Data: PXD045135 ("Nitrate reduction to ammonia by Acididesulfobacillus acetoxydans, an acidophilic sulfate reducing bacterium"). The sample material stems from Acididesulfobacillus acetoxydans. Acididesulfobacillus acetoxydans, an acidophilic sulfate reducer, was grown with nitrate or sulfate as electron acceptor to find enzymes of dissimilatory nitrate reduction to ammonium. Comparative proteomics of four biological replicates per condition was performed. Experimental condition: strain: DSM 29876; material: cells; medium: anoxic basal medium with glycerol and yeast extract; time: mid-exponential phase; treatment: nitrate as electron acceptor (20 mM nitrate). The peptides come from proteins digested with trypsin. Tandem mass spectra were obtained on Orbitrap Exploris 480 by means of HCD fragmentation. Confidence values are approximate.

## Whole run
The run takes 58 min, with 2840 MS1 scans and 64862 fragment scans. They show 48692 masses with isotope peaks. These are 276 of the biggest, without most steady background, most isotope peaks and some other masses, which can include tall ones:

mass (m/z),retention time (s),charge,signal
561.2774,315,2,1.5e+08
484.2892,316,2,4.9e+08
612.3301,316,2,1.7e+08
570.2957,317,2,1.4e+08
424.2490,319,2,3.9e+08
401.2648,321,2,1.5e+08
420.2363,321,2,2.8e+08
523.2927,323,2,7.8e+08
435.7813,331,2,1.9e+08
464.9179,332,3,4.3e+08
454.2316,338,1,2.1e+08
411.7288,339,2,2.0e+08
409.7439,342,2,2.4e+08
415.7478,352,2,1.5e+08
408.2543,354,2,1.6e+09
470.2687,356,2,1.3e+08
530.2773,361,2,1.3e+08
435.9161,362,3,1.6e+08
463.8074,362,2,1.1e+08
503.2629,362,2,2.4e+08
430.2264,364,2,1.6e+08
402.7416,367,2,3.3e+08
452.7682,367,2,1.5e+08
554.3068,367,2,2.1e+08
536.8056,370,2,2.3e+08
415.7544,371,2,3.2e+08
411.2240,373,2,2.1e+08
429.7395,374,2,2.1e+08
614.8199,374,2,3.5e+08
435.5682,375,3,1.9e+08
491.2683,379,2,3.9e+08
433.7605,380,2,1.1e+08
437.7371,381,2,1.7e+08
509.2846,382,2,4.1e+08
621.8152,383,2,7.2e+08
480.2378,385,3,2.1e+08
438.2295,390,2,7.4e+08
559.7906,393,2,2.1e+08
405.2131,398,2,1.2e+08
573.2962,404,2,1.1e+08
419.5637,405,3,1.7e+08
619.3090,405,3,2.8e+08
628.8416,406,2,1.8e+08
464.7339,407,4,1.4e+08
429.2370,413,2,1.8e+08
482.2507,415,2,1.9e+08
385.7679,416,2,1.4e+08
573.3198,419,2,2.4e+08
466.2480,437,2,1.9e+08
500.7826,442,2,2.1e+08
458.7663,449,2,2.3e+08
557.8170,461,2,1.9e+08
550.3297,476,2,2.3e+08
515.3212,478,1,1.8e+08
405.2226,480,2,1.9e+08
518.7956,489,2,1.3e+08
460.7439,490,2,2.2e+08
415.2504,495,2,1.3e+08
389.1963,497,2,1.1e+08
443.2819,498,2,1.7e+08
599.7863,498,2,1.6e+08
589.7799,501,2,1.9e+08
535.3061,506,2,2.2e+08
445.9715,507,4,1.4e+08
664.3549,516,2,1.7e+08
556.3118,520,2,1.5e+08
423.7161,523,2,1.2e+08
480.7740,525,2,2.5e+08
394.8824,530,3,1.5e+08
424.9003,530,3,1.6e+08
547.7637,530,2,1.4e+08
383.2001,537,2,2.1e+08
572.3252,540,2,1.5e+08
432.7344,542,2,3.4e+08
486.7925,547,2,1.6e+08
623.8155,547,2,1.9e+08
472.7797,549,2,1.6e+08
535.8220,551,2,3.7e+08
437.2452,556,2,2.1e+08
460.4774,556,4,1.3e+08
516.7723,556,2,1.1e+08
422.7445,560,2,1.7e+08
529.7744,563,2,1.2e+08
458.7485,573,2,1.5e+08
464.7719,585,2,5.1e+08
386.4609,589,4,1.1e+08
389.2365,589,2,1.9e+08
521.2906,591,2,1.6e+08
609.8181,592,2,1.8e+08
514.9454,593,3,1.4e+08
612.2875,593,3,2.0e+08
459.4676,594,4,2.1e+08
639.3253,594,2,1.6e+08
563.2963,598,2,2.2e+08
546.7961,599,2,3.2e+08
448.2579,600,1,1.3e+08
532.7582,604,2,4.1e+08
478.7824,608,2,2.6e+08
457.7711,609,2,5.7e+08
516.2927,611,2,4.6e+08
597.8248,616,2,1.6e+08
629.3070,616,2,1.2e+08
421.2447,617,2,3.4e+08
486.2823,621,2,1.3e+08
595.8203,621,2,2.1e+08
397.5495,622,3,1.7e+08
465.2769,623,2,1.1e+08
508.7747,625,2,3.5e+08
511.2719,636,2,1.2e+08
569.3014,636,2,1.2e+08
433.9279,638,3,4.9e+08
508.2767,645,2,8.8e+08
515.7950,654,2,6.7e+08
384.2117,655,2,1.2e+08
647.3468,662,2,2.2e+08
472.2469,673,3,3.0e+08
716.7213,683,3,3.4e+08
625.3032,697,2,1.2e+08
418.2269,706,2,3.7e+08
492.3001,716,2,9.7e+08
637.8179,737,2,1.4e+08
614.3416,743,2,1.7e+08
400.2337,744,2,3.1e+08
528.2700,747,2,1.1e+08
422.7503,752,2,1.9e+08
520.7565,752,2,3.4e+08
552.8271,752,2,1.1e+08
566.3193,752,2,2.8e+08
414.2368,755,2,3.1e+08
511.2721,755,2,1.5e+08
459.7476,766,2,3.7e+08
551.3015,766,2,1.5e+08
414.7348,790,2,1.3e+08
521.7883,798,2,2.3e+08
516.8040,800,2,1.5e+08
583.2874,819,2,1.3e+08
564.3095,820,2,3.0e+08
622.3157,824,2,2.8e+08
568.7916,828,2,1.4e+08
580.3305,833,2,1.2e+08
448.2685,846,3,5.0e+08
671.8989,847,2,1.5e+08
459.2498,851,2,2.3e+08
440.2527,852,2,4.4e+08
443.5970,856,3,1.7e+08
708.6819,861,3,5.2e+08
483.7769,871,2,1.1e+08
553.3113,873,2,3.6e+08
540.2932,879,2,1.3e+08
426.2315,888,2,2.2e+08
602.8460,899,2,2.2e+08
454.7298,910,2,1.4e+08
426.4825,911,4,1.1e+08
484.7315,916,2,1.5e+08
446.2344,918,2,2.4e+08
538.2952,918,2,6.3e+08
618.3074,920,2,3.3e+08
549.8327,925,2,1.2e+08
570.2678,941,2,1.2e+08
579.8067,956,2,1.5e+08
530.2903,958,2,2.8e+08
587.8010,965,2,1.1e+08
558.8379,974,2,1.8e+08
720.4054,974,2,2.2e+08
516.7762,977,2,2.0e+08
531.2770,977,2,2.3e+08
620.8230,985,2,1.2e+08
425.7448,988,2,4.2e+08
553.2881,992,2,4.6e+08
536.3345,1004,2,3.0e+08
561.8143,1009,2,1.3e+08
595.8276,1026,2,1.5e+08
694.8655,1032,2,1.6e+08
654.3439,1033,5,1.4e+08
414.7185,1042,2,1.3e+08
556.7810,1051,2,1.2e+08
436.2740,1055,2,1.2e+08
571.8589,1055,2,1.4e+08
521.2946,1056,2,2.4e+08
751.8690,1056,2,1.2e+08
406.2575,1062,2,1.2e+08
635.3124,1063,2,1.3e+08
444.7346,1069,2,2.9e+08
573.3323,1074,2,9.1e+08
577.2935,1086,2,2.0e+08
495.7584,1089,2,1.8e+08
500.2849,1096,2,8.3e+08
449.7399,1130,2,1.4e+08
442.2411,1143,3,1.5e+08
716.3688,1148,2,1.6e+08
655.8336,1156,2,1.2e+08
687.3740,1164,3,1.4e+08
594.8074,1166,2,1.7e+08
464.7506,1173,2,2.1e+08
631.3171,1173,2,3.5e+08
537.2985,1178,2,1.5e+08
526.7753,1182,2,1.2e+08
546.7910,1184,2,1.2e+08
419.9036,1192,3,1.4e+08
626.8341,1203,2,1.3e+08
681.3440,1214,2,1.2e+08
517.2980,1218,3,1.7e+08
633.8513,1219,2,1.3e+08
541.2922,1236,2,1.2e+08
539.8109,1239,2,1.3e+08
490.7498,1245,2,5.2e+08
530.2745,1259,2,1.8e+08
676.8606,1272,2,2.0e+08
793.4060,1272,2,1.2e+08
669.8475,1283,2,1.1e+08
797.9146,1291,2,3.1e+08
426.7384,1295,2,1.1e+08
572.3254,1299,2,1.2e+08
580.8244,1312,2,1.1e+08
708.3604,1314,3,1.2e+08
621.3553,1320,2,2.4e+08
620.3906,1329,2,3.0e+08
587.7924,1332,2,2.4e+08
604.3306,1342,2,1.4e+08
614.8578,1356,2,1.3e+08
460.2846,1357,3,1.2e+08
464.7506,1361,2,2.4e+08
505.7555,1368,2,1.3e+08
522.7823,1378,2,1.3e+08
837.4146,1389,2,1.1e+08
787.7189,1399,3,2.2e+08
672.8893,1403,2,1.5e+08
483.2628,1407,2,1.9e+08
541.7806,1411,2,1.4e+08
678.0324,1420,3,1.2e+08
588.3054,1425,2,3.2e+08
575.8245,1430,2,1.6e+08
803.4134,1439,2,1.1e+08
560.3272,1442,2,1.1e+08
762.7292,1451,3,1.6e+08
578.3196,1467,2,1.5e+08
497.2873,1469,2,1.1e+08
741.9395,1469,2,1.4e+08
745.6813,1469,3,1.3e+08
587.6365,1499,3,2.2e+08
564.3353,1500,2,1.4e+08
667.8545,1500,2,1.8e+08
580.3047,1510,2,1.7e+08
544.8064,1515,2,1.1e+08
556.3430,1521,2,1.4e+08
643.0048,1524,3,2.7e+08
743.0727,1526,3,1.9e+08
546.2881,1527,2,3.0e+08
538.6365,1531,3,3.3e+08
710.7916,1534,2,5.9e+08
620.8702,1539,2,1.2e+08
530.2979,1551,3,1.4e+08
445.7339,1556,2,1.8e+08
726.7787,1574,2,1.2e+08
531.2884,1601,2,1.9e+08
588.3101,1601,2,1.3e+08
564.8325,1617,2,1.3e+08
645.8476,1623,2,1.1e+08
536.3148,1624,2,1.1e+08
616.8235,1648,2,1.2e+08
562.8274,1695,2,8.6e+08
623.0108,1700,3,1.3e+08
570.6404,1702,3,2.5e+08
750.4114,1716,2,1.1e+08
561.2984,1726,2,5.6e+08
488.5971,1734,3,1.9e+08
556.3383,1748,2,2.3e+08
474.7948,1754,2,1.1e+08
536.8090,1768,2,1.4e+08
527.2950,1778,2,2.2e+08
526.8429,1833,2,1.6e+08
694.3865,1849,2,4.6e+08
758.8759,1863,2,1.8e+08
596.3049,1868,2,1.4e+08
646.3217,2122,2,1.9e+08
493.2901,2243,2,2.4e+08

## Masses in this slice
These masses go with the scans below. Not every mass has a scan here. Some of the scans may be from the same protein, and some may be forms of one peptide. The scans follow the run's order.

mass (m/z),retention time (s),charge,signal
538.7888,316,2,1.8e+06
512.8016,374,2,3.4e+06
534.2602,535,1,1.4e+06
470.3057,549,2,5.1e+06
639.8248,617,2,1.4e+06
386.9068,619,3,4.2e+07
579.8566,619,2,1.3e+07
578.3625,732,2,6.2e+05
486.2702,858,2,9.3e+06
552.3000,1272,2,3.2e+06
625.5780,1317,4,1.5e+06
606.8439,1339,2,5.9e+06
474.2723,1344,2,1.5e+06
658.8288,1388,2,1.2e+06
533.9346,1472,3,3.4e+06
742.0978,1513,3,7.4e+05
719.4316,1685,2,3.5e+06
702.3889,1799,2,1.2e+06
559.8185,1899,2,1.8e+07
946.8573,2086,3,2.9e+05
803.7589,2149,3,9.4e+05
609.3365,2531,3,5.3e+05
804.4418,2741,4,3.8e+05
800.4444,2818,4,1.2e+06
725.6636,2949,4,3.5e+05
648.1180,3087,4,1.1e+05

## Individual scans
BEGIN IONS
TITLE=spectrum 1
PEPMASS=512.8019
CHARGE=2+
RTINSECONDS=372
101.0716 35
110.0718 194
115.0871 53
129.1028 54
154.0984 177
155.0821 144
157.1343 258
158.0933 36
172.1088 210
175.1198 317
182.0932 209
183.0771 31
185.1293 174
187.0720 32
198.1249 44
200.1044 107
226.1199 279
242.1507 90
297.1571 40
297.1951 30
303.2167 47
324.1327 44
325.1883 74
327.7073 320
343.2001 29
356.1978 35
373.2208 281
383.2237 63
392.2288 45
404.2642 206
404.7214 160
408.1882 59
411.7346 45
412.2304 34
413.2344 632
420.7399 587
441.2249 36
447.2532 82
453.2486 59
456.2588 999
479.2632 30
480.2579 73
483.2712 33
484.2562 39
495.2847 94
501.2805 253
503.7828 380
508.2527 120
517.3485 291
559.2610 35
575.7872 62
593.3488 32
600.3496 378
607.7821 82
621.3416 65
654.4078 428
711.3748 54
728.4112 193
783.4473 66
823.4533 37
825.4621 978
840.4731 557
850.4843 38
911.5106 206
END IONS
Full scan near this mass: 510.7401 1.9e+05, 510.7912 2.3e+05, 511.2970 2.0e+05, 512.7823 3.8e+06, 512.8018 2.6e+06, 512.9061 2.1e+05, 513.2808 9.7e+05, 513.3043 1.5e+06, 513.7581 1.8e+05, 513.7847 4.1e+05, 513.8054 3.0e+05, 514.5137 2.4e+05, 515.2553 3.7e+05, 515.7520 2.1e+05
Leading candidate: LAGEHLTKR
Reliability: very strong
Protein: Molybdopterin molybdenumtransferase (DEACI_2566, A0A8S0Y3B0)
Annotation: imm(H) = 110.0718, a2 = 157.1343, y1-NH3 = 158.0933, y1 = 175.1198, b2 = 185.1293, int. GE = 187.0720, b3 = 242.1507, y2 = 303.2167, int. GEH = 324.1327, y5 2+ = 327.7073, y6-H2O 2+ = 383.2237, y6 2+ = 392.2288, y3 = 404.2642, y7-H2O 2+ = 411.7346, y7-NH3 2+ = 412.2304, y7 2+ = 420.7399, y8-H2O 2+ = 447.2532, y8 2+ = 456.2588, a5 = 480.2579, b5 = 508.2527, y4 = 517.3485, b6 = 621.3416, y5 = 654.4078, y6 = 783.4473, y7-NH3 = 823.4533, y7 = 840.4731, b8 = 850.4843, y8 = 911.5106

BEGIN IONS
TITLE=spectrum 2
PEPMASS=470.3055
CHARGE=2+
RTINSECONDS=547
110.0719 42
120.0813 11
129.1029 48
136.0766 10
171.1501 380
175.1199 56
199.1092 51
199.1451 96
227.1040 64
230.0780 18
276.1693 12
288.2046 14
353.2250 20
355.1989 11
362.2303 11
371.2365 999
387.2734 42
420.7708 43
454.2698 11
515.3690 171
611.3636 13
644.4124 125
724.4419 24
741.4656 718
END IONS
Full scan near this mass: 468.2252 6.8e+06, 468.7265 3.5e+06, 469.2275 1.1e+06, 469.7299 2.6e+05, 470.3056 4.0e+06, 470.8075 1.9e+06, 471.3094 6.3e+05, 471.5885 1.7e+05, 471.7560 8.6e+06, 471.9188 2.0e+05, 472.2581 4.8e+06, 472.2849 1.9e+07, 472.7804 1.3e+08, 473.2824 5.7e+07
Leading candidate: VVPEKVLR
Reliability: very strong
Protein: Type II secretion system protein E (DEACI_1506, A0A8S0VX44)
Annotation: a2 = 171.1501, y1 = 175.1199, int. PE-CO = 199.1092, b2 = 199.1451, int. PE = 227.1040, y2 = 288.2046, int. PEK = 355.1989, y6-H2O 2+ = 362.2303, y6 2+ = 371.2365, y3 = 387.2734, y7 2+ = 420.7708, int. VPEK = 454.2698, y4 = 515.3690, y5 = 644.4124, y6-NH3 = 724.4419, y6 = 741.4656

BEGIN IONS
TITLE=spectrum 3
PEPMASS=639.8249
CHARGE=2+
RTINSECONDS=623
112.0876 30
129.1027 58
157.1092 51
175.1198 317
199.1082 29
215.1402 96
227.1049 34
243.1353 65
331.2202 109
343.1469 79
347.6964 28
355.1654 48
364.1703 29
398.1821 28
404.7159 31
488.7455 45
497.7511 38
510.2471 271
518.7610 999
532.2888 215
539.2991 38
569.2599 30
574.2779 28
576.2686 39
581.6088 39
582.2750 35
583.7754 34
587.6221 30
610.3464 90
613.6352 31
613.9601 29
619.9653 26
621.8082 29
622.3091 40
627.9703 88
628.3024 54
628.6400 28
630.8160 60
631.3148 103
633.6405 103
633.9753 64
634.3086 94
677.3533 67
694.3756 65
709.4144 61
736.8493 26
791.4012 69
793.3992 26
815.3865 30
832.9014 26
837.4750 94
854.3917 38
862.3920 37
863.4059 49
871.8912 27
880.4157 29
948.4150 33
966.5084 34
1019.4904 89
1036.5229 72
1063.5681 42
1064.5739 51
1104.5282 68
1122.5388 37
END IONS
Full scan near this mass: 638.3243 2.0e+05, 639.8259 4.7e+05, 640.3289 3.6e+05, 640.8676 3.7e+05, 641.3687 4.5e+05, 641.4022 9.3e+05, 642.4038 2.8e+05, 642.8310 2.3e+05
Leading candidate: not identified

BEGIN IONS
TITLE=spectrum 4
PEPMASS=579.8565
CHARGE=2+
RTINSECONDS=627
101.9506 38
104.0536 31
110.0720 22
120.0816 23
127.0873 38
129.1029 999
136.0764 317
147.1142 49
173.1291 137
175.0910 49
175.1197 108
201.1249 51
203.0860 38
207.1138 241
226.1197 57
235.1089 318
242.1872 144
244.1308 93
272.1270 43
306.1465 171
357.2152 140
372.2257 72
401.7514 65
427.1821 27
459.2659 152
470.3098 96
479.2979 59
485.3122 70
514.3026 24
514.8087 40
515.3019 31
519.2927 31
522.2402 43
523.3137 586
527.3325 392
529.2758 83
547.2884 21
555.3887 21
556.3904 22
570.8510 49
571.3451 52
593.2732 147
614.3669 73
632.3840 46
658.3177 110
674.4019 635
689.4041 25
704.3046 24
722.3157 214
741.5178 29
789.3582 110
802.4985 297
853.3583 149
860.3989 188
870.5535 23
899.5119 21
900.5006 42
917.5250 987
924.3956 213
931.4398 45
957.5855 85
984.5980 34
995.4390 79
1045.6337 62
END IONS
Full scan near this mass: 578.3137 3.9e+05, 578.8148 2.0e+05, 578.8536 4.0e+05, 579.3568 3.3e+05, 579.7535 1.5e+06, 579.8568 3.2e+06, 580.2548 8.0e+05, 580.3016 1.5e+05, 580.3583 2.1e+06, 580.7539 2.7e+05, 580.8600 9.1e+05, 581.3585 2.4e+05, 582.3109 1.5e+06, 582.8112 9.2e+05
Leading candidate: IKDKFGPVVR
Reliability: very strong
Protein: Molybdopterin molybdenumtransferase (DEACI_2566, A0A8S0Y3B0)
Annotation: imm(F) = 120.0816, y1 = 175.1197, b2 = 242.1872, int. KD = 244.1308, b3 = 357.2152, int. KDK = 372.2257, y7 2+ = 401.7514, y8 2+ = 459.2659, y4 = 470.3098, b4 = 485.3122, int. KDKF = 519.2927, y9 2+ = 523.3137, y5 = 527.3325, prec-H2O 2+ = 570.8510, prec-NH3 2+ = 571.3451, b5-H2O = 614.3669, b5 = 632.3840, y6 = 674.4019, b6 = 689.4041, y7 = 802.4985, y8-H2O = 899.5119, y8-NH3 = 900.5006, y8 = 917.5250, b9 = 984.5980
Likely co-fragmented peptide: YAAMEAEM[Oxidation]AR, 2+, precursor 579.75. Ions: b2 = 235.1089, b3 = 306.1465, y4 = 522.2402, y5 = 593.2732, y6 = 722.3157, y7 = 853.3583, y8 = 924.3956, y9 = 995.4390

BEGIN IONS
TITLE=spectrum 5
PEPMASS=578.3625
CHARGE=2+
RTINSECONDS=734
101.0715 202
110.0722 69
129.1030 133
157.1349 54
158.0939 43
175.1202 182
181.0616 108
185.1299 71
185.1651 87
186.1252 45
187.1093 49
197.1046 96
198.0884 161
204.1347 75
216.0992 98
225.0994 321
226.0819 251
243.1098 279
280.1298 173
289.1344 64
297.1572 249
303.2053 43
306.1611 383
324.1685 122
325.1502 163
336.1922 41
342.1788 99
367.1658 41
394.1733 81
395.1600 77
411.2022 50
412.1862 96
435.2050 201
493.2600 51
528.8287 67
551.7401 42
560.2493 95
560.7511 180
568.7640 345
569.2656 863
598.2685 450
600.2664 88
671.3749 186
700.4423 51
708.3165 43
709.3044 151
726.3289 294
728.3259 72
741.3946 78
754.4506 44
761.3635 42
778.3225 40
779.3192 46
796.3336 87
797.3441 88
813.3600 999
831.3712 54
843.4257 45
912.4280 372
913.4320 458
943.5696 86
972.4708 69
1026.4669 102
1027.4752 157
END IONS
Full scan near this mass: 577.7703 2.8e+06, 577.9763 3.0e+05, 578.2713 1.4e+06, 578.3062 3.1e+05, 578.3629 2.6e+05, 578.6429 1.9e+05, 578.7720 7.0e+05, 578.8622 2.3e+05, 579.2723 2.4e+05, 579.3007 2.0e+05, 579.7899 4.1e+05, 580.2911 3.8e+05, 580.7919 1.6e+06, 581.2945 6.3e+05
Leading candidate: VLDKANIVVGK
Reliability: strong
Protein: Type II secretion system protein E (DEACI_1506, A0A8S0VX44)
Annotation: y1-H2O = 129.1030, a2 = 185.1651, y2-H2O = 186.1252, y2-NH3 = 187.1093, y2 = 204.1347, y3 = 303.2053, y10 2+ = 528.8287, y7 = 700.4423, b7 = 754.4506, y9 = 943.5696
Likely co-fragmented peptide: QNVSQYEMR, 2+, precursor 577.77. Ions: y1 = 175.1202, b2 = 243.1098, y2 = 306.1611, b3 = 342.1788, y3 = 435.2050, y4 = 598.2685, y5 = 726.3289, y6 = 813.3600, y7 = 912.4280

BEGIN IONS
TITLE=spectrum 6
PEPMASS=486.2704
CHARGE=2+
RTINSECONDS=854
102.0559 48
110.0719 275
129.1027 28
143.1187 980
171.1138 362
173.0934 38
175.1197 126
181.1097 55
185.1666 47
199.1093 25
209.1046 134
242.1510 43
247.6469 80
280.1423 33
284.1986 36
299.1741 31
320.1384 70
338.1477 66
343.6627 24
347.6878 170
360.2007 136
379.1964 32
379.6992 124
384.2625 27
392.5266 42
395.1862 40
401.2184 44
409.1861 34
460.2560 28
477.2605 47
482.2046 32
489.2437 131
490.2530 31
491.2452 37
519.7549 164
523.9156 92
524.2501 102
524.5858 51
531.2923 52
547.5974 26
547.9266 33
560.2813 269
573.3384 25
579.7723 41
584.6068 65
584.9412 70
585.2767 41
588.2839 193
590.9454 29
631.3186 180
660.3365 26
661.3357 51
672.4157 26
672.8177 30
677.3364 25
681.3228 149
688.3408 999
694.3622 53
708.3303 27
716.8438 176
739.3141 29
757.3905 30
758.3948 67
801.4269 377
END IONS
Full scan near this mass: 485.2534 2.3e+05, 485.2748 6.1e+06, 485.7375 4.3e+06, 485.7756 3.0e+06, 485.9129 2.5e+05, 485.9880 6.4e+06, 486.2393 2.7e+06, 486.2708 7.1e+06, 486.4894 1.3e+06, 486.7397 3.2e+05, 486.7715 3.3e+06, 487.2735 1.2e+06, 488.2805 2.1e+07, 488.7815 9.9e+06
Leading candidate: GILGAAEGQR
Reliability: very strong
Protein: Type II secretion system protein E (DEACI_1506, A0A8S0VX44)
Annotation: imm(E) = 102.0559, a2 = 143.1187, b2 = 171.1138, y1 = 175.1197, int. LGA = 242.1510, b3 = 284.1986, y3 = 360.2007, y8 2+ = 401.2184, prec-H2O 2+ = 477.2605, y4 = 489.2437, y5 = 560.2813, y6 = 631.3186, y7 = 688.3408, y8 = 801.4269

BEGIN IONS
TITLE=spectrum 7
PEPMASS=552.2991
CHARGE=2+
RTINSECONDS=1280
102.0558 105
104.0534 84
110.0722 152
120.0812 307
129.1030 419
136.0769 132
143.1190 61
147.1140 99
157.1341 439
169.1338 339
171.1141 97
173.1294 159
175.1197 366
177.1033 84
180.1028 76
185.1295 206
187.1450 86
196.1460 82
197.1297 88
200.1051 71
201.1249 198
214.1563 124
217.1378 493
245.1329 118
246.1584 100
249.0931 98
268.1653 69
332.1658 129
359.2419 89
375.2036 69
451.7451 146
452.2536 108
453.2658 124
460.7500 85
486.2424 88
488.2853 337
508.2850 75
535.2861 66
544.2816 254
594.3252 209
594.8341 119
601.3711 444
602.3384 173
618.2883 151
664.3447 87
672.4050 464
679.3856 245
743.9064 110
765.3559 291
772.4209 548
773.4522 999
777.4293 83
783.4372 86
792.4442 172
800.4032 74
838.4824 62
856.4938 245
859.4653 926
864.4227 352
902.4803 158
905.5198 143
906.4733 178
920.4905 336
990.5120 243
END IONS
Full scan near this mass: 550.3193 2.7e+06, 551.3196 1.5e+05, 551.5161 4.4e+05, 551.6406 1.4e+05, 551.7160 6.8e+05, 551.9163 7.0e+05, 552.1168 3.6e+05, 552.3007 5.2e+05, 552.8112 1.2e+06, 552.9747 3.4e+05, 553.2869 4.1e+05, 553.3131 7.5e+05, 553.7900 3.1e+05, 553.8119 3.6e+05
Leading candidate: IMSGLNIAER
Reliability: very strong
Protein: Type II secretion system protein E (DEACI_1506, A0A8S0VX44)
Annotation: imm(E) = 102.0558, imm(M) = 104.0534, y1 = 175.1197, a2 = 217.1378, b2 = 245.1329, b3 = 332.1658, y3 = 375.2036, y4 = 488.2853, y8 = 859.4653, y9 = 990.5120

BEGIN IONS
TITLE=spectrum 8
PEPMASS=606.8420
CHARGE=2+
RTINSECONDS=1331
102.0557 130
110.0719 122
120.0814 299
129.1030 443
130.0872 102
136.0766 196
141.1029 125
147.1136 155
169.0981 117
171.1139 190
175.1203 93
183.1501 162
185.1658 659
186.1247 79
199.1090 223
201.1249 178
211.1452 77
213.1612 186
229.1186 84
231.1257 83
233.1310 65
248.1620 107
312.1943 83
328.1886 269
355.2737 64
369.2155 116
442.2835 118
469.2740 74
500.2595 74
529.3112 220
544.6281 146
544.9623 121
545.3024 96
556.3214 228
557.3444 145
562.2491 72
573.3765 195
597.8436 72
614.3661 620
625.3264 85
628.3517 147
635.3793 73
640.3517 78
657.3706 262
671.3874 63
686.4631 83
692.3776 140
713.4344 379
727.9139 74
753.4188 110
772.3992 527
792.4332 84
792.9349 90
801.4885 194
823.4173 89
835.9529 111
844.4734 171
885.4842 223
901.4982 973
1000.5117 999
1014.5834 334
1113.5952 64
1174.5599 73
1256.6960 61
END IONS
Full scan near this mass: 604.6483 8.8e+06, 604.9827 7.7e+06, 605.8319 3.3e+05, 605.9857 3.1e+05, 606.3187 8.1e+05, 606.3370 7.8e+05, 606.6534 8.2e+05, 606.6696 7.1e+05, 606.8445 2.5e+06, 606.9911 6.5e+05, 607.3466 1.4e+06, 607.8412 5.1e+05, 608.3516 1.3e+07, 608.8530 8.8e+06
Leading candidate: TPIGMVGPVVSR
Reliability: strong
Protein: Type II secretion system protein E (DEACI_1506, A0A8S0VX44)
Annotation: a2 = 171.1139, y1 = 175.1203, b2 = 199.1090, b3 = 312.1943, b4 = 369.2155, y4-H2O = 442.2835, b5 = 500.2595, y11 2+ = 556.3214, y5 = 557.3444, prec-H2O 2+ = 597.8436, y6 = 614.3661, y7 = 713.4344, y8 = 844.4734, y9 = 901.4982, y10 = 1014.5834

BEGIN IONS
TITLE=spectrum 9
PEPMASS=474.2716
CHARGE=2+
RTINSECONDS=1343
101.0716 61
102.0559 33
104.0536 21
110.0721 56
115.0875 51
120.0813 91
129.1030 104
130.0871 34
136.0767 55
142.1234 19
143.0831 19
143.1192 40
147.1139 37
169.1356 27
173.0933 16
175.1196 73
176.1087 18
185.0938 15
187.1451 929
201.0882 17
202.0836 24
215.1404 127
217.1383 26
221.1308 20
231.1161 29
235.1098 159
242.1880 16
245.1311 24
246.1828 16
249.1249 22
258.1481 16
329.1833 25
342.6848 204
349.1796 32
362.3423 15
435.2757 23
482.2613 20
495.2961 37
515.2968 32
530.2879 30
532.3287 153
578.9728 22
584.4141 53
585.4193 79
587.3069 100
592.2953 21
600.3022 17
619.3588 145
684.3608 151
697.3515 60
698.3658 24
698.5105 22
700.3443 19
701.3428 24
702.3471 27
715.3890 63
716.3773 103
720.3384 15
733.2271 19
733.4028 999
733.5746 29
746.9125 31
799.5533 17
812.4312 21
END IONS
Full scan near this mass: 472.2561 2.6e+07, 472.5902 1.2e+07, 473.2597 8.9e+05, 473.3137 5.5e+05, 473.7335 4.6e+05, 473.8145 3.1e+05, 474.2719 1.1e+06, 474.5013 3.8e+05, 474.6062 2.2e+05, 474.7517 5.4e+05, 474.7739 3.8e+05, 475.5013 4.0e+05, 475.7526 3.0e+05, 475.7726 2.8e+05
Leading candidate: TINSPFLR
Reliability: very strong
Protein: Xylose isomerase domain-containing protein TIM barrel (DEACI_3302, A0A8S0VY54)
Annotation: imm(F) = 120.0813, y1 = 175.1196, int. SP = 185.0938, a2 = 187.1451, int. NS = 202.0836, b2 = 215.1404, int. PF = 245.1311, b3 = 329.1833, y3 = 435.2757, y4-NH3 = 515.2968, y4 = 532.3287, y5 = 619.3588, y6-H2O = 715.3890, y6-NH3 = 716.3773, y6 = 733.4028

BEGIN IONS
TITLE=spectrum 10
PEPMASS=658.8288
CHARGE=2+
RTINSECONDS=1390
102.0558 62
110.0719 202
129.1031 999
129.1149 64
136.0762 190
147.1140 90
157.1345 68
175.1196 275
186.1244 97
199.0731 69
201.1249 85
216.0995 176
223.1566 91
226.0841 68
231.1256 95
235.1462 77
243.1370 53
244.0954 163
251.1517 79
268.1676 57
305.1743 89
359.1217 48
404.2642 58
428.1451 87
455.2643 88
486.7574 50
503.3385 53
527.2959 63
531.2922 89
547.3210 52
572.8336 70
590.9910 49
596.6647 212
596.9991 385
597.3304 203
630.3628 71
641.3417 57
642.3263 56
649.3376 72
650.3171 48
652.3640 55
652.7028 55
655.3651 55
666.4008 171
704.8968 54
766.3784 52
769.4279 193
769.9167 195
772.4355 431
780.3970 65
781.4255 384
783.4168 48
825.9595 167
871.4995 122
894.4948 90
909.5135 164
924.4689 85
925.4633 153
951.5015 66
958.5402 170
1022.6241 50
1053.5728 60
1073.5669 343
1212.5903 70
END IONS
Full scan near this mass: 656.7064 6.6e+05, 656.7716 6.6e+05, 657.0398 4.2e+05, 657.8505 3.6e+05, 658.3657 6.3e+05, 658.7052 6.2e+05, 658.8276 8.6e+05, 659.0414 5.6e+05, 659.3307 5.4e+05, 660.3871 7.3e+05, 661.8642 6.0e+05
Leading candidate: NEDSVIQNLER
Reliability: very strong
Protein: Ribulose-phosphate binding barrel protein (DEACI_2003, A0A8S0Y3N4)
Annotation: imm(E) = 102.0558, imm(R) = 129.1149, y1 = 175.1196, a2 = 216.0995, b2-H2O = 226.0841, b2 = 244.0954, b3 = 359.1217, b4-H2O = 428.1451, int. VIQN = 455.2643, y4 = 531.2922, y5-H2O = 641.3417, y5-NH3 = 642.3263, prec-NH3 2+ = 650.3171, y6 = 772.4355, y7 = 871.4995, y8 = 958.5402, y9 = 1073.5669
Likely co-fragmented peptide: GKHIEVTDALKDYVTKR, 3+, precursor 658.37. Ions: b2 = 186.1244, y3 = 404.2642, y5 = 666.4008, y6 = 781.4255, b9 = 951.5015

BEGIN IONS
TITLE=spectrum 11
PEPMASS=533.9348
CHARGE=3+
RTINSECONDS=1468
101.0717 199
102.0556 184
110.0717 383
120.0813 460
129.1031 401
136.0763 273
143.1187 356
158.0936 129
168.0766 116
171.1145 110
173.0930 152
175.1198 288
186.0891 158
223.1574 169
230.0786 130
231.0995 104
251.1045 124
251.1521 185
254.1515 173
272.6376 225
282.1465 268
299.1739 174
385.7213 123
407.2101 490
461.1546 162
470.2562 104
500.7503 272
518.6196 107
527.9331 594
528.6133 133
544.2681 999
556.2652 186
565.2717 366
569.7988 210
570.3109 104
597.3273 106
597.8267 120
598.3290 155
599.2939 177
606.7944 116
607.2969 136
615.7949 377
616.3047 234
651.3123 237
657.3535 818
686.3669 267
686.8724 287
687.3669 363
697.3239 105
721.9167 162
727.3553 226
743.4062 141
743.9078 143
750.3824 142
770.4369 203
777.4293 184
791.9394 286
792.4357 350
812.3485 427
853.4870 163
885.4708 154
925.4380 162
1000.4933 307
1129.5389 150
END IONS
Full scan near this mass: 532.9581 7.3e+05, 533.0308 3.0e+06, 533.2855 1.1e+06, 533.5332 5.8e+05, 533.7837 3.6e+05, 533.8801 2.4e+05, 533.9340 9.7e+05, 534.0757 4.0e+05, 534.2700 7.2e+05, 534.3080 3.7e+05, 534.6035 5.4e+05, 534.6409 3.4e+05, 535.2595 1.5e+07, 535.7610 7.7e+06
Leading candidate: QGLATEDDILHTMR
Reliability: very strong
Protein: Type II secretion system protein E (DEACI_1506, A0A8S0VX44)
Annotation: a1 = 101.0717, imm(E) = 102.0556, imm(H) = 110.0717, int. GL-CO = 143.1187, a2 = 158.0936, b2-H2O = 168.0766, int. GL = 171.1145, int. AT = 173.0930, y1 = 175.1198, b2 = 186.0891, int. LH-CO = 223.1574, int. TE = 231.0995, int. LH = 251.1521, y4 2+ = 272.6376, b3-NH3 = 282.1465, b3 = 299.1739, y6 2+ = 385.7213, y3 = 407.2101, int. TEDD = 461.1546, y8 2+ = 500.7503, prec-H2O 3+ = 527.9331, y4 = 544.2681, y9-H2O 2+ = 556.2652, y9 2+ = 565.2717, y10-H2O 2+ = 606.7944, y10-H2O 2+ isotope = 607.2969, y10 2+ = 615.7949, y11 2+ = 651.3123, y5 = 657.3535, b7-H2O = 697.3239, y13-H2O 2+ = 727.3553, y6 = 770.4369, b8-H2O = 812.3485, y7 = 885.4708, b9-H2O = 925.4380, y8 = 1000.4933, y9 = 1129.5389

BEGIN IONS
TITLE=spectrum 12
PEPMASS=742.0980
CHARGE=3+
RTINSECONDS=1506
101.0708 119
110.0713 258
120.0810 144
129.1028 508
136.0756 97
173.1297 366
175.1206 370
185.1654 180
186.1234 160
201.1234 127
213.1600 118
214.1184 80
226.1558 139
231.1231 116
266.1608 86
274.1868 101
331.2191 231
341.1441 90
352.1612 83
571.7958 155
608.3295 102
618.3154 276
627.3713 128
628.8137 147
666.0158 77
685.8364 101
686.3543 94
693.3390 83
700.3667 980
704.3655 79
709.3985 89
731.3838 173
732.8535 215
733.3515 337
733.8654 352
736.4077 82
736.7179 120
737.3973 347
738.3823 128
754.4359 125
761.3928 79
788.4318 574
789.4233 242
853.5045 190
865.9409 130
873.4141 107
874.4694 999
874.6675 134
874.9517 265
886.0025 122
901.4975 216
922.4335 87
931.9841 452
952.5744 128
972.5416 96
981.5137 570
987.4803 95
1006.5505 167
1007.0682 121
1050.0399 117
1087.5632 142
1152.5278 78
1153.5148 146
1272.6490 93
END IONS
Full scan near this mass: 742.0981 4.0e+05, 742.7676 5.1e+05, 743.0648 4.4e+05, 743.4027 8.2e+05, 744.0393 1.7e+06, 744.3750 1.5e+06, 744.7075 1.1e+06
Leading candidate: VLDKANIVVGKDALGLSGAEVR
Reliability: very strong
Protein: Type II secretion system protein E (DEACI_1506, A0A8S0VX44)
Annotation: y1 = 175.1206, a2 = 185.1654, b2 = 213.1600, y2 = 274.1868, y12 2+ = 608.3295, y6 = 618.3154, y7 = 731.3838, prec-NH3 3+ = 736.4077, b7 = 754.4359, y8 = 788.4318, b8 = 853.5045, y9 = 901.4975, b9 = 952.5744, y10 = 972.5416, y20 2+ = 1006.5505, y11 = 1087.5632

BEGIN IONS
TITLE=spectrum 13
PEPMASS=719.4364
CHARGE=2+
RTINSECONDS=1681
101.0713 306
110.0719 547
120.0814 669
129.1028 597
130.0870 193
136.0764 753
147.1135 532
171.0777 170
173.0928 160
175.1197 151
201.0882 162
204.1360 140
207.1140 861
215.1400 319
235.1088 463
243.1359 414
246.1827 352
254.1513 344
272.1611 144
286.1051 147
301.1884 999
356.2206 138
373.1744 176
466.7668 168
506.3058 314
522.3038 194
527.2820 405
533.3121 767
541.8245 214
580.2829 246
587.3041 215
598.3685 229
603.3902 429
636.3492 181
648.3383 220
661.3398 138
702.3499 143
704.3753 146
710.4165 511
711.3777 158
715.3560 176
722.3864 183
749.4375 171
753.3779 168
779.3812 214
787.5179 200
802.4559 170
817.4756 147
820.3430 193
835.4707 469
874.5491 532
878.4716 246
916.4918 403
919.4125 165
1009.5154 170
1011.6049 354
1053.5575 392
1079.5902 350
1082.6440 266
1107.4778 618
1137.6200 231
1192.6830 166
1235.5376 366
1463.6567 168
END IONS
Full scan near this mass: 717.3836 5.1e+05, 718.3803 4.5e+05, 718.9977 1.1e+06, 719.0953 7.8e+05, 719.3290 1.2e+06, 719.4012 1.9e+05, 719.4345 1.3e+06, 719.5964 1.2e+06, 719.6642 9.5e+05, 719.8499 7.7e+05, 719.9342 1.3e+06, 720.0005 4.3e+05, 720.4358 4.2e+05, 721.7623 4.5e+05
Leading candidate: EIIAHSALPFIVK
Reliability: strong
Protein: L-lactate oxidase (DEACI_0320, A0A8S0VVK2)
Annotation: imm(H) = 110.0719, imm(F) = 120.0814, y1-H2O = 129.1028, y1-NH3 = 130.0870, y1 = 147.1135, a2 = 215.1400, b2 = 243.1359, y2 = 246.1827, int. SAL-H2O = 254.1513, int. SAL = 272.1611, b3 = 356.2206, b9 2+ = 466.7668, y9 2+ = 506.3058, y10-NH3 2+ = 533.3121, y10 2+ = 541.8245, y11 2+ = 598.3685, y5 = 603.3902, b7-H2O = 704.3753, b7 = 722.3864, y7 = 787.5179, b8 = 835.4707, y8 = 874.5491, y9 = 1011.6049, b10 = 1079.5902, y10 = 1082.6440, b11 = 1192.6830

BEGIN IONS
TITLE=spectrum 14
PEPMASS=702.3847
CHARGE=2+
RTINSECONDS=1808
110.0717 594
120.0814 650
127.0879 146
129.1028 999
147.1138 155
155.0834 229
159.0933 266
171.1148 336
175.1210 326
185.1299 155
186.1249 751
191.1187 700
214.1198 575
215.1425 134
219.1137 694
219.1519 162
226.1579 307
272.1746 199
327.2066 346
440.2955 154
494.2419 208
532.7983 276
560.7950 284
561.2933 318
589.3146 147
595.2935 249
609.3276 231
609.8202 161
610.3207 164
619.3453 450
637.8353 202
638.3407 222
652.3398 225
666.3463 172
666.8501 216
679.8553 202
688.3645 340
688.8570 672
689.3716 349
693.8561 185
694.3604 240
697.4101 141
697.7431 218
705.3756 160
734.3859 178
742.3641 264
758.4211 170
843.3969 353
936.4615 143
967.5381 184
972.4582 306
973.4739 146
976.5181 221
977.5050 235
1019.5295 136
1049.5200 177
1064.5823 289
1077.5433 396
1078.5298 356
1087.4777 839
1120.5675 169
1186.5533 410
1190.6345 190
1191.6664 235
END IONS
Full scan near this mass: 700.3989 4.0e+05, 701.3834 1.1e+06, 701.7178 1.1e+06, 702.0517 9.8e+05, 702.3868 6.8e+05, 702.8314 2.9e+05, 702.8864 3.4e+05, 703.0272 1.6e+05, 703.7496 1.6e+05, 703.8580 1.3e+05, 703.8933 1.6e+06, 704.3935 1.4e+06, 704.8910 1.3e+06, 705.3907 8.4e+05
Leading candidate: NVITLEDPVEFK
Reliability: weak
Protein: Type II secretion system protein E (DEACI_1506, A0A8S0VX44), if the peptide is right
Annotation: imm(F) = 120.0814, y1-H2O = 129.1028, y1 = 147.1138, a2 = 186.1249, b2 = 214.1198, b3 = 327.2066, y5 = 619.3453, prec-NH3 2+ = 693.8561, prec-NH3 2+ isotope = 694.3604, y6 = 734.3859, y8 = 976.5181, y9 = 1077.5433, y10 = 1190.6345

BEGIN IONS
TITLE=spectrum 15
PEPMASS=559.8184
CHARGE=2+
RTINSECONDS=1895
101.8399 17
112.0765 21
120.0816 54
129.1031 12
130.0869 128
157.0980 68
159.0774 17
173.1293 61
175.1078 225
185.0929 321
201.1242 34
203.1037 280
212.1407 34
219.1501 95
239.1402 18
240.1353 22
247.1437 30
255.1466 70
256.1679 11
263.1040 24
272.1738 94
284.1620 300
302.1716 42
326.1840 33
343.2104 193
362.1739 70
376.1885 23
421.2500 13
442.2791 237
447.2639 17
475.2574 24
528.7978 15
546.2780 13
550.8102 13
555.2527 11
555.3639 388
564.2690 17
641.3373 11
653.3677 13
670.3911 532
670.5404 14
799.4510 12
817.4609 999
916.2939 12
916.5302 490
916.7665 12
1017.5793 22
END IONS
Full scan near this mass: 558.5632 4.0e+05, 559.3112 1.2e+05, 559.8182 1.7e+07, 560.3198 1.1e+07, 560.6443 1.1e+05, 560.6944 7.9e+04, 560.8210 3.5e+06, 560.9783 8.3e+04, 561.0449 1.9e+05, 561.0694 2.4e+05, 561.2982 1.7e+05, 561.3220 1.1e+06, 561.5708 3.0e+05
Leading candidate: TTVFDLVAPR
Reliability: very strong
Protein: Molybdopterin molybdenumtransferase (DEACI_2566, A0A8S0Y3B0)
Annotation: imm(F) = 120.0816, int. TV-CO = 173.1293, a2 = 175.1078, b2-H2O = 185.0929, int. TV = 201.1242, b2 = 203.1037, int. VF-CO = 219.1501, int. VF = 247.1437, y2-NH3 = 255.1466, int. FD = 263.1040, y2 = 272.1738, b3-H2O = 284.1620, b3 = 302.1716, y3-NH3 = 326.1840, y3 = 343.2104, int. VFD = 362.1739, int. FDL = 376.1885, y4 = 442.2791, int. VFDL = 475.2574, prec-H2O 2+ = 550.8102, y5 = 555.3639, b5 = 564.2690, y6-NH3 = 653.3677, y6 = 670.3911, y7-H2O = 799.4510, y7 = 817.4609, y8 = 916.5302, y9 = 1017.5793

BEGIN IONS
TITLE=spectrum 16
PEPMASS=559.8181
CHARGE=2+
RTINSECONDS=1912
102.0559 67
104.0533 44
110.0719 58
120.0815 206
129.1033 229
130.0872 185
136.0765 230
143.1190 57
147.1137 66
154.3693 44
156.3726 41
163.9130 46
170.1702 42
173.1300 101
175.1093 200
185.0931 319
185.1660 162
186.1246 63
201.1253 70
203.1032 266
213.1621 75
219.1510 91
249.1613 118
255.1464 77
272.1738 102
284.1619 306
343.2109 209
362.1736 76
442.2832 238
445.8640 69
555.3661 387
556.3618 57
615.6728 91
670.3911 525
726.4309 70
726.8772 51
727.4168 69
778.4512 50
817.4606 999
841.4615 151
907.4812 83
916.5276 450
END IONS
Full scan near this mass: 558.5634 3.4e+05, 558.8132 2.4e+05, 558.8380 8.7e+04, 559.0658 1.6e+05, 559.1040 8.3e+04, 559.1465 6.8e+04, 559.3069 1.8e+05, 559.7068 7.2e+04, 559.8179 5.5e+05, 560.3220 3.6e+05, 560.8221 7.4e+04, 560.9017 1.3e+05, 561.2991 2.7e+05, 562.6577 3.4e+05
The same precursor as scan 15 and at about the same time. Recurring here: scan 15's b2, y2, y3, y4, y5, y6, y7 and y8.
Leading candidate: TTVFDLVAPR
Reliability: very strong
Protein: Molybdopterin molybdenumtransferase (DEACI_2566, A0A8S0Y3B0)
Annotation: imm(F) = 120.0815, int. TV-CO = 173.1300, a2 = 175.1093, b2-H2O = 185.0931, int. LV-CO = 185.1660, int. TV = 201.1253, b2 = 203.1032, int. LV = 213.1621, y2-NH3 = 255.1464, y2 = 272.1738, b3-H2O = 284.1619, y3 = 343.2109, int. VFD = 362.1736, y4 = 442.2832, y5 = 555.3661, y6 = 670.3911, y7 = 817.4606, y8 = 916.5276

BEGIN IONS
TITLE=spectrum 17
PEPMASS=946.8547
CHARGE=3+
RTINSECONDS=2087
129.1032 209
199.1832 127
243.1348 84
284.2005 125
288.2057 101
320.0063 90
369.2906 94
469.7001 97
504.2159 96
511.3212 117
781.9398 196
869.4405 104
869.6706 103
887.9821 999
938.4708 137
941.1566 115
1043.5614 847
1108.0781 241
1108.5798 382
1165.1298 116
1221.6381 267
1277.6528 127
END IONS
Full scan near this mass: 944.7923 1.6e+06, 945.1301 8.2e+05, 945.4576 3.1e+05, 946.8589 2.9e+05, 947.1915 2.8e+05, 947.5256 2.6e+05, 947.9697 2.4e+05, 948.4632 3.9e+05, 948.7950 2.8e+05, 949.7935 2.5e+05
Leading candidate: LIGINLEPVDPDQETLGEIRPLPPGR
Reliability: strong
Protein: Ribulose-phosphate binding barrel protein (DEACI_2003, A0A8S0Y3N4)
Annotation: a2 = 199.1832, int. LE = 243.1348, b3 = 284.2005, b5 = 511.3212, y14 2+ = 781.9398, y16 2+ = 887.9821, y19 2+ = 1043.5614, y20 2+ = 1108.0781, y20 2+ isotope = 1108.5798, y22 2+ = 1221.6381

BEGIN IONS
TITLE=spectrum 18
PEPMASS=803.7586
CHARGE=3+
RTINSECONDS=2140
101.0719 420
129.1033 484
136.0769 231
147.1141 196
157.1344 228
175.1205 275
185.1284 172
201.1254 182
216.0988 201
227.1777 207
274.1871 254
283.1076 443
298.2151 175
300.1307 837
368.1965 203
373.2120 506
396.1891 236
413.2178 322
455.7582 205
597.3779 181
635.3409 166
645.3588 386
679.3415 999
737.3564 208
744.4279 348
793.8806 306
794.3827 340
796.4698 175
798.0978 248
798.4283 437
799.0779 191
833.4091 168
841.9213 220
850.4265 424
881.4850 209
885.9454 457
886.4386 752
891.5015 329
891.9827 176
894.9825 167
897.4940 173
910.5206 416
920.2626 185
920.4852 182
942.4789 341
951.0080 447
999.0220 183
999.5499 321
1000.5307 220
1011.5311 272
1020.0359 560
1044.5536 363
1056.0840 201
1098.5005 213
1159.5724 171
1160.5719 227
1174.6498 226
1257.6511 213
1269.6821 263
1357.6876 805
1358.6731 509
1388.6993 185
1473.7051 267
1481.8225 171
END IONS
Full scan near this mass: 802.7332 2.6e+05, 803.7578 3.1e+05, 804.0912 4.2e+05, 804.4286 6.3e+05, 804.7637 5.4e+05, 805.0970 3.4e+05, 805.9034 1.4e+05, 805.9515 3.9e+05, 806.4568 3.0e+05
Leading candidate: NGQLLLALNDPTDYHVLEEVR
Reliability: very strong
Protein: Type II secretion system protein E (DEACI_1506, A0A8S0VX44)
Annotation: imm(Q) = 101.0719, imm(Y) = 136.0769, int. LA-CO = 157.1344, y1 = 175.1205, int. LA = 185.1284, int. LL = 227.1777, y2 = 274.1871, b3-NH3 = 283.1076, int. LLA = 298.2151, b3 = 300.1307, b4-NH3 = 396.1891, b4 = 413.2178, y5 = 645.3588, y11 2+ = 679.3415, y6 = 744.4279, y13 2+ = 793.8806, y13 2+ isotope = 794.3827, b15 2+ = 833.4091, y14-NH3 2+ = 841.9213, y14 2+ = 850.4265, y7 = 881.4850, y15 2+ = 885.9454, y16 2+ = 942.4789, y17 2+ = 999.0220, y8 = 1044.5536, y9 = 1159.5724, y9 isotope = 1160.5719, y11 = 1357.6876
Likely co-fragmented peptide: VRDLLQANIMDIVNKAEDPEK, 3+, precursor 804.43. Ions: y1 = 147.1141, y3 = 373.2120, b5 = 597.3779, b7 = 796.4698, b13 = 1481.8225

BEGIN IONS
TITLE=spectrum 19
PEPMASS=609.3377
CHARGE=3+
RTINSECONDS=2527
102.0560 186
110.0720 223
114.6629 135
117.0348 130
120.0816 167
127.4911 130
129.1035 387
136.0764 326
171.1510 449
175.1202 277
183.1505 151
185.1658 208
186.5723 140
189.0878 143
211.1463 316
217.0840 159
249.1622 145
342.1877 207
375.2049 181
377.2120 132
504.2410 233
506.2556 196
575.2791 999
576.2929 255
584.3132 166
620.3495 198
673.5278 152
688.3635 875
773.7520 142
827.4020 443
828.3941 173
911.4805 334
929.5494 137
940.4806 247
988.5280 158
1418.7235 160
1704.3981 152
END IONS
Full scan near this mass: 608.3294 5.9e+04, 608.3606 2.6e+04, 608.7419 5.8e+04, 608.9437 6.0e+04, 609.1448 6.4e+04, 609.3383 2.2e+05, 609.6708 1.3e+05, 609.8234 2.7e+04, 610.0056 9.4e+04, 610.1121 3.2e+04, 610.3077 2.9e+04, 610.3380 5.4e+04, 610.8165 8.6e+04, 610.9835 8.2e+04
Leading candidate: VVPLMIEENILAEAER
Reliability: strong
Protein: Molybdopterin molybdenumtransferase (DEACI_2566, A0A8S0Y3B0)
Annotation: imm(E) = 102.0560, a2 = 171.1510, y1 = 175.1202, int. PLM = 342.1877, y3 = 375.2049, y4 = 504.2410, y5 = 575.2791, int. PLMIE = 584.3132, y6 = 688.3635, b8 = 911.4805

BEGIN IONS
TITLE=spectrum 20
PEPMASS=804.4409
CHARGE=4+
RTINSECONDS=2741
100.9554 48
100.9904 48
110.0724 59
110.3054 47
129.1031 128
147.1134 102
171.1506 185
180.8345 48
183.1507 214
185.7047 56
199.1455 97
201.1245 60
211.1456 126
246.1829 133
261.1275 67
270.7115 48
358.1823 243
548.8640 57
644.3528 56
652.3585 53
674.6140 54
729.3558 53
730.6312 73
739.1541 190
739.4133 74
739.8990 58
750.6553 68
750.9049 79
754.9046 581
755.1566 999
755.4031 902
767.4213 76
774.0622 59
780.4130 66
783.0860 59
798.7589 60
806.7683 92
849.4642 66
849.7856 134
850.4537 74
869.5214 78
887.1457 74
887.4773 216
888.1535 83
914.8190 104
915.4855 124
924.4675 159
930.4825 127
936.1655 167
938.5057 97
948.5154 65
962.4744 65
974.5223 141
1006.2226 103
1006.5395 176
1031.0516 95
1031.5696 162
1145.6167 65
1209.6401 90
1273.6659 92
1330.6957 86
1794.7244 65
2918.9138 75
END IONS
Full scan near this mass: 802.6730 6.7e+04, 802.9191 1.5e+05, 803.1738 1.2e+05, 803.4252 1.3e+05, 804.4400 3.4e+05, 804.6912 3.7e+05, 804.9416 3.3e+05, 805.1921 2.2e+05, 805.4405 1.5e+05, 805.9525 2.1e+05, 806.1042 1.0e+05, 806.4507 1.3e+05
Leading candidate: VVPLM[Oxidation]IEENILAEAERVAQSHNGPILEVK
Reliability: strong
Protein: Molybdopterin molybdenumtransferase (DEACI_2566, A0A8S0Y3B0)
Annotation: imm(H) = 110.0724, y1-H2O = 129.1031, y1 = 147.1134, a2 = 171.1506, b2 = 199.1455, y2 = 246.1829, y27 4+ = 754.9046, y27 4+ isotope = 755.1566, y27 4+ 2nd isotope = 755.4031, y23 3+ = 849.4642, y8 = 869.5214, y24 3+ = 887.1457, y24 3+ isotope = 887.4773, y17-NH3 2+ = 930.4825, y25 3+ = 936.1655, y18 2+ = 974.5223, y19 2+ = 1031.0516, y23 2+ = 1273.6659

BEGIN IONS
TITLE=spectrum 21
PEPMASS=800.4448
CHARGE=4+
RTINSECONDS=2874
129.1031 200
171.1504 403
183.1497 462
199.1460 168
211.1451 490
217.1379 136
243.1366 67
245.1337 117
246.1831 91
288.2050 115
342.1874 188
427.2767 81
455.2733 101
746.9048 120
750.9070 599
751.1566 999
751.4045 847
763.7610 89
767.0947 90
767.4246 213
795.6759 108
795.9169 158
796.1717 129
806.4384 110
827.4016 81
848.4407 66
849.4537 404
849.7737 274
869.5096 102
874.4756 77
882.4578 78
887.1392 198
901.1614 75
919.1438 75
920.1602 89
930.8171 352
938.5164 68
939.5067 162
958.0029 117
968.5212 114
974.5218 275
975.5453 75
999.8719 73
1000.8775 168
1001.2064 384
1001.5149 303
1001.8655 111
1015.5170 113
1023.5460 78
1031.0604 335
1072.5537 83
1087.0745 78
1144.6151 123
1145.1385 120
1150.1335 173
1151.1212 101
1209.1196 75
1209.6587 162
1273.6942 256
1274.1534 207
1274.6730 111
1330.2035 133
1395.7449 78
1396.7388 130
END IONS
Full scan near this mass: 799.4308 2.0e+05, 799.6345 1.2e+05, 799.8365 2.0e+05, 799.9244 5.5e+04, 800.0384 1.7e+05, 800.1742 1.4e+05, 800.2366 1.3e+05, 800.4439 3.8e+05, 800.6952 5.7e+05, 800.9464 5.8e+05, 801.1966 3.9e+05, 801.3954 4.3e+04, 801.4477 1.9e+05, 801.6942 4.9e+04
Relative to scan 20, the neutral mass is about 15.98 Da lighter. Recurring here: scan 20's b2, y2, y8, y18 2+, y19 2+, y23 3+ and y24 3+. Shifted by that mass, divided by the ion's charge: scan 20's y25 3+ to 930.8171, y27 4+ to 750.9070.
Leading candidate: VVPLMIEENILAEAERVAQSHNGPILEVK
Reliability: strong
Protein: Molybdopterin molybdenumtransferase (DEACI_2566, A0A8S0Y3B0)
Annotation: y1-H2O = 129.1031, a2 = 171.1504, b2 = 199.1460, y2 = 246.1831, int. PLM = 342.1874, int. PLMI = 455.2733, y27 4+ = 750.9070, y27 4+ isotope = 751.1566, y27 4+ 2nd isotope = 751.4045, prec-H2O 4+ = 795.9169, prec-NH3 4+ = 796.1717, y22 3+ = 806.4384, y23 3+ = 849.4537, y8 = 869.5096, y16 2+ = 874.4756, y24 3+ = 887.1392, y25 3+ = 930.8171, y26 3+ = 968.5212, y18 2+ = 974.5218, y27 3+ = 1000.8775, y27 3+ isotope = 1001.2064, y19 2+ = 1031.0604, y21 2+ = 1144.6151, y22 2+ = 1209.1196, y12-H2O = 1274.6730, y24 2+ = 1330.2035, y25 2+ = 1395.7449

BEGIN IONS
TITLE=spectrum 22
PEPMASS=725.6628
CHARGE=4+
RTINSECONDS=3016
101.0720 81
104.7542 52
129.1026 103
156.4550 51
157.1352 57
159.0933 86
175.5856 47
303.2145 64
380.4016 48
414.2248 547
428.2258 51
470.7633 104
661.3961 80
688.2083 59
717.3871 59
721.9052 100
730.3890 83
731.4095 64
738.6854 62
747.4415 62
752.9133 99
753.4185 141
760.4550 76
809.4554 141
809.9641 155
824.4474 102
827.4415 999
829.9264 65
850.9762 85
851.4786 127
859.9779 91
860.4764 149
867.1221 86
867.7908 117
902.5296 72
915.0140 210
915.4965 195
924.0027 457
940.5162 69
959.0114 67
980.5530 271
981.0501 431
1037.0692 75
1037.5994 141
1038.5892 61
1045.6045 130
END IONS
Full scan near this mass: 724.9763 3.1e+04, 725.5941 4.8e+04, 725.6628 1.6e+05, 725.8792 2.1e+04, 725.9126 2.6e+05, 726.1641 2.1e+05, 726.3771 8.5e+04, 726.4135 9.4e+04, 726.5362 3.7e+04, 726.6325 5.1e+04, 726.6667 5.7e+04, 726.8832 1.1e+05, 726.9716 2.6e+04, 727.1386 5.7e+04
Leading candidate: IRVEDAVGSVLLHDLTQILPGESKGPR
Reliability: strong
Protein: Molybdopterin molybdenumtransferase (DEACI_2566, A0A8S0Y3B0)
Annotation: imm(Q) = 101.0720, y8 2+ = 414.2248, y9 2+ = 470.7633, y7 = 730.3890, b14 2+ = 752.9133, b14 2+ isotope = 753.4185, b15 2+ = 809.4554, b15 2+ isotope = 809.9641, y15 2+ = 824.4474, y8 = 827.4415, b16-H2O 2+ = 850.9762, b16-H2O 2+ isotope = 851.4786, b16 2+ = 859.9779, b16 2+ isotope = 860.4764, b17-H2O 2+ = 915.0140, b17-NH3 2+ = 915.4965, b17 2+ = 924.0027, y9 = 940.5162, b18 2+ = 980.5530, b18 2+ isotope = 981.0501

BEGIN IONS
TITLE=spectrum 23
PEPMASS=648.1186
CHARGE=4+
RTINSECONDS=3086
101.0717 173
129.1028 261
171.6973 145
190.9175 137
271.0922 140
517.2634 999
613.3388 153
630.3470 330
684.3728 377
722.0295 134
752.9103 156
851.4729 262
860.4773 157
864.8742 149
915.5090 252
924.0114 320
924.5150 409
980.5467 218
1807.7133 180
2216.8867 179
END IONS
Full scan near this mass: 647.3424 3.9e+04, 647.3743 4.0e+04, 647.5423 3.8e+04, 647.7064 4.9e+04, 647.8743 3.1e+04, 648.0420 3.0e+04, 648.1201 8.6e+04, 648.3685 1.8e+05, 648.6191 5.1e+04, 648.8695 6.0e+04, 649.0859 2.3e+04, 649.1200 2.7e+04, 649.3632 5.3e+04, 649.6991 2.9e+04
Compared with scan 22, this peptide measures about 310.18 Da lighter. Shared peaks include that scan's b14 2+, b17 2+ and b18 2+. Shifted by that mass: scan 22's y8 to 517.2634 (y5 here), y9 to 630.3470 (y6 here).
Leading candidate: IRVEDAVGSVLLHDLTQILPGESK
Reliability: strong
Protein: Molybdopterin molybdenumtransferase (DEACI_2566, A0A8S0Y3B0)
Annotation: imm(Q) = 101.0717, y1-H2O = 129.1028, y5 = 517.2634, b5 = 613.3388, y6 = 630.3470, b6 = 684.3728, b14 2+ = 752.9103, b16-NH3 2+ = 851.4729, b17-NH3 2+ = 915.5090, b17 2+ = 924.0114, b17 2+ isotope = 924.5150, b18 2+ = 980.5467

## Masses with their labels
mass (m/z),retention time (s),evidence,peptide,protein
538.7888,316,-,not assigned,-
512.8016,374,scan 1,LAGEHLTKR,Molybdopterin molybdenumtransferase (A0A8S0Y3B0)
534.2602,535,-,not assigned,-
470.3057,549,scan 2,VVPEKVLR,Type II secretion system protein E (A0A8S0VX44)
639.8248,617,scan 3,not assigned,-
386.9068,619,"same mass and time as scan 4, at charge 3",IKDKFGPVVR,Molybdopterin molybdenumtransferase (A0A8S0Y3B0)
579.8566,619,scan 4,IKDKFGPVVR,Molybdopterin molybdenumtransferase (A0A8S0Y3B0)
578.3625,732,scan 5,VLDKANIVVGK,Type II secretion system protein E (A0A8S0VX44)
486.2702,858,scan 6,GILGAAEGQR,Type II secretion system protein E (A0A8S0VX44)
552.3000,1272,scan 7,IMSGLNIAER,Type II secretion system protein E (A0A8S0VX44)
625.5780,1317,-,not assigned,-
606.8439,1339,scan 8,TPIGMVGPVVSR,Type II secretion system protein E (A0A8S0VX44)
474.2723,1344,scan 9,TINSPFLR,Xylose isomerase domain-containing protein TIM barrel (A0A8S0VY54)
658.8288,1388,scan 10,NEDSVIQNLER,Ribulose-phosphate binding barrel protein (A0A8S0Y3N4)
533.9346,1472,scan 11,QGLATEDDILHTMR,Type II secretion system protein E (A0A8S0VX44)
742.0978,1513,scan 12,VLDKANIVVGKDALGLSGAEVR,Type II secretion system protein E (A0A8S0VX44)
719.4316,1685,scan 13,EIIAHSALPFIVK,L-lactate oxidase (A0A8S0VVK2)
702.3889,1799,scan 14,NVITLEDPVEFK (uncertain),"Type II secretion system protein E (A0A8S0VX44), if the peptide is right"
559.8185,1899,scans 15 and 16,TTVFDLVAPR,Molybdopterin molybdenumtransferase (A0A8S0Y3B0)
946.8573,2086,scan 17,LIGINLEPVDPDQETLGEIRPLPPGR,Ribulose-phosphate binding barrel protein (A0A8S0Y3N4)
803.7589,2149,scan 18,NGQLLLALNDPTDYHVLEEVR,Type II secretion system protein E (A0A8S0VX44)
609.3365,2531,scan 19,VVPLMIEENILAEAER,Molybdopterin molybdenumtransferase (A0A8S0Y3B0)
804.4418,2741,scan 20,VVPLM[Oxidation]IEENILAEAERVAQSHNGPILEVK,Molybdopterin molybdenumtransferase (A0A8S0Y3B0)
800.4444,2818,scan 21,VVPLMIEENILAEAERVAQSHNGPILEVK,Molybdopterin molybdenumtransferase (A0A8S0Y3B0)
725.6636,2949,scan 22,IRVEDAVGSVLLHDLTQILPGESKGPR,Molybdopterin molybdenumtransferase (A0A8S0Y3B0)
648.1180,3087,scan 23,IRVEDAVGSVLLHDLTQILPGESK,Molybdopterin molybdenumtransferase (A0A8S0Y3B0)

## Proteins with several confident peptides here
- Scans 1, 4, 15, 16, 19, 20, 21, 22 and 23: 7 peptides of Molybdopterin molybdenumtransferase (DEACI_2566, A0A8S0Y3B0). These scans cover residues 4-30, 139-167, 188-197, 295-304 and 306-314 of its 340 residues.
- Scans 2, 5, 6, 7, 8, 11, 12 and 18: 8 peptides of Type II secretion system protein E (DEACI_1506, A0A8S0VX44). These scans cover residues 46-59, 73-80, 216-236, 352-363, 366-375, 411-432 and 597-606 of its 690 residues. Scan 14 may belong here too.
- Scans 10 and 17: 2 peptides of Ribulose-phosphate binding barrel protein (DEACI_2003, A0A8S0Y3N4). These scans cover residues 83-93 and 98-123 of its 309 residues.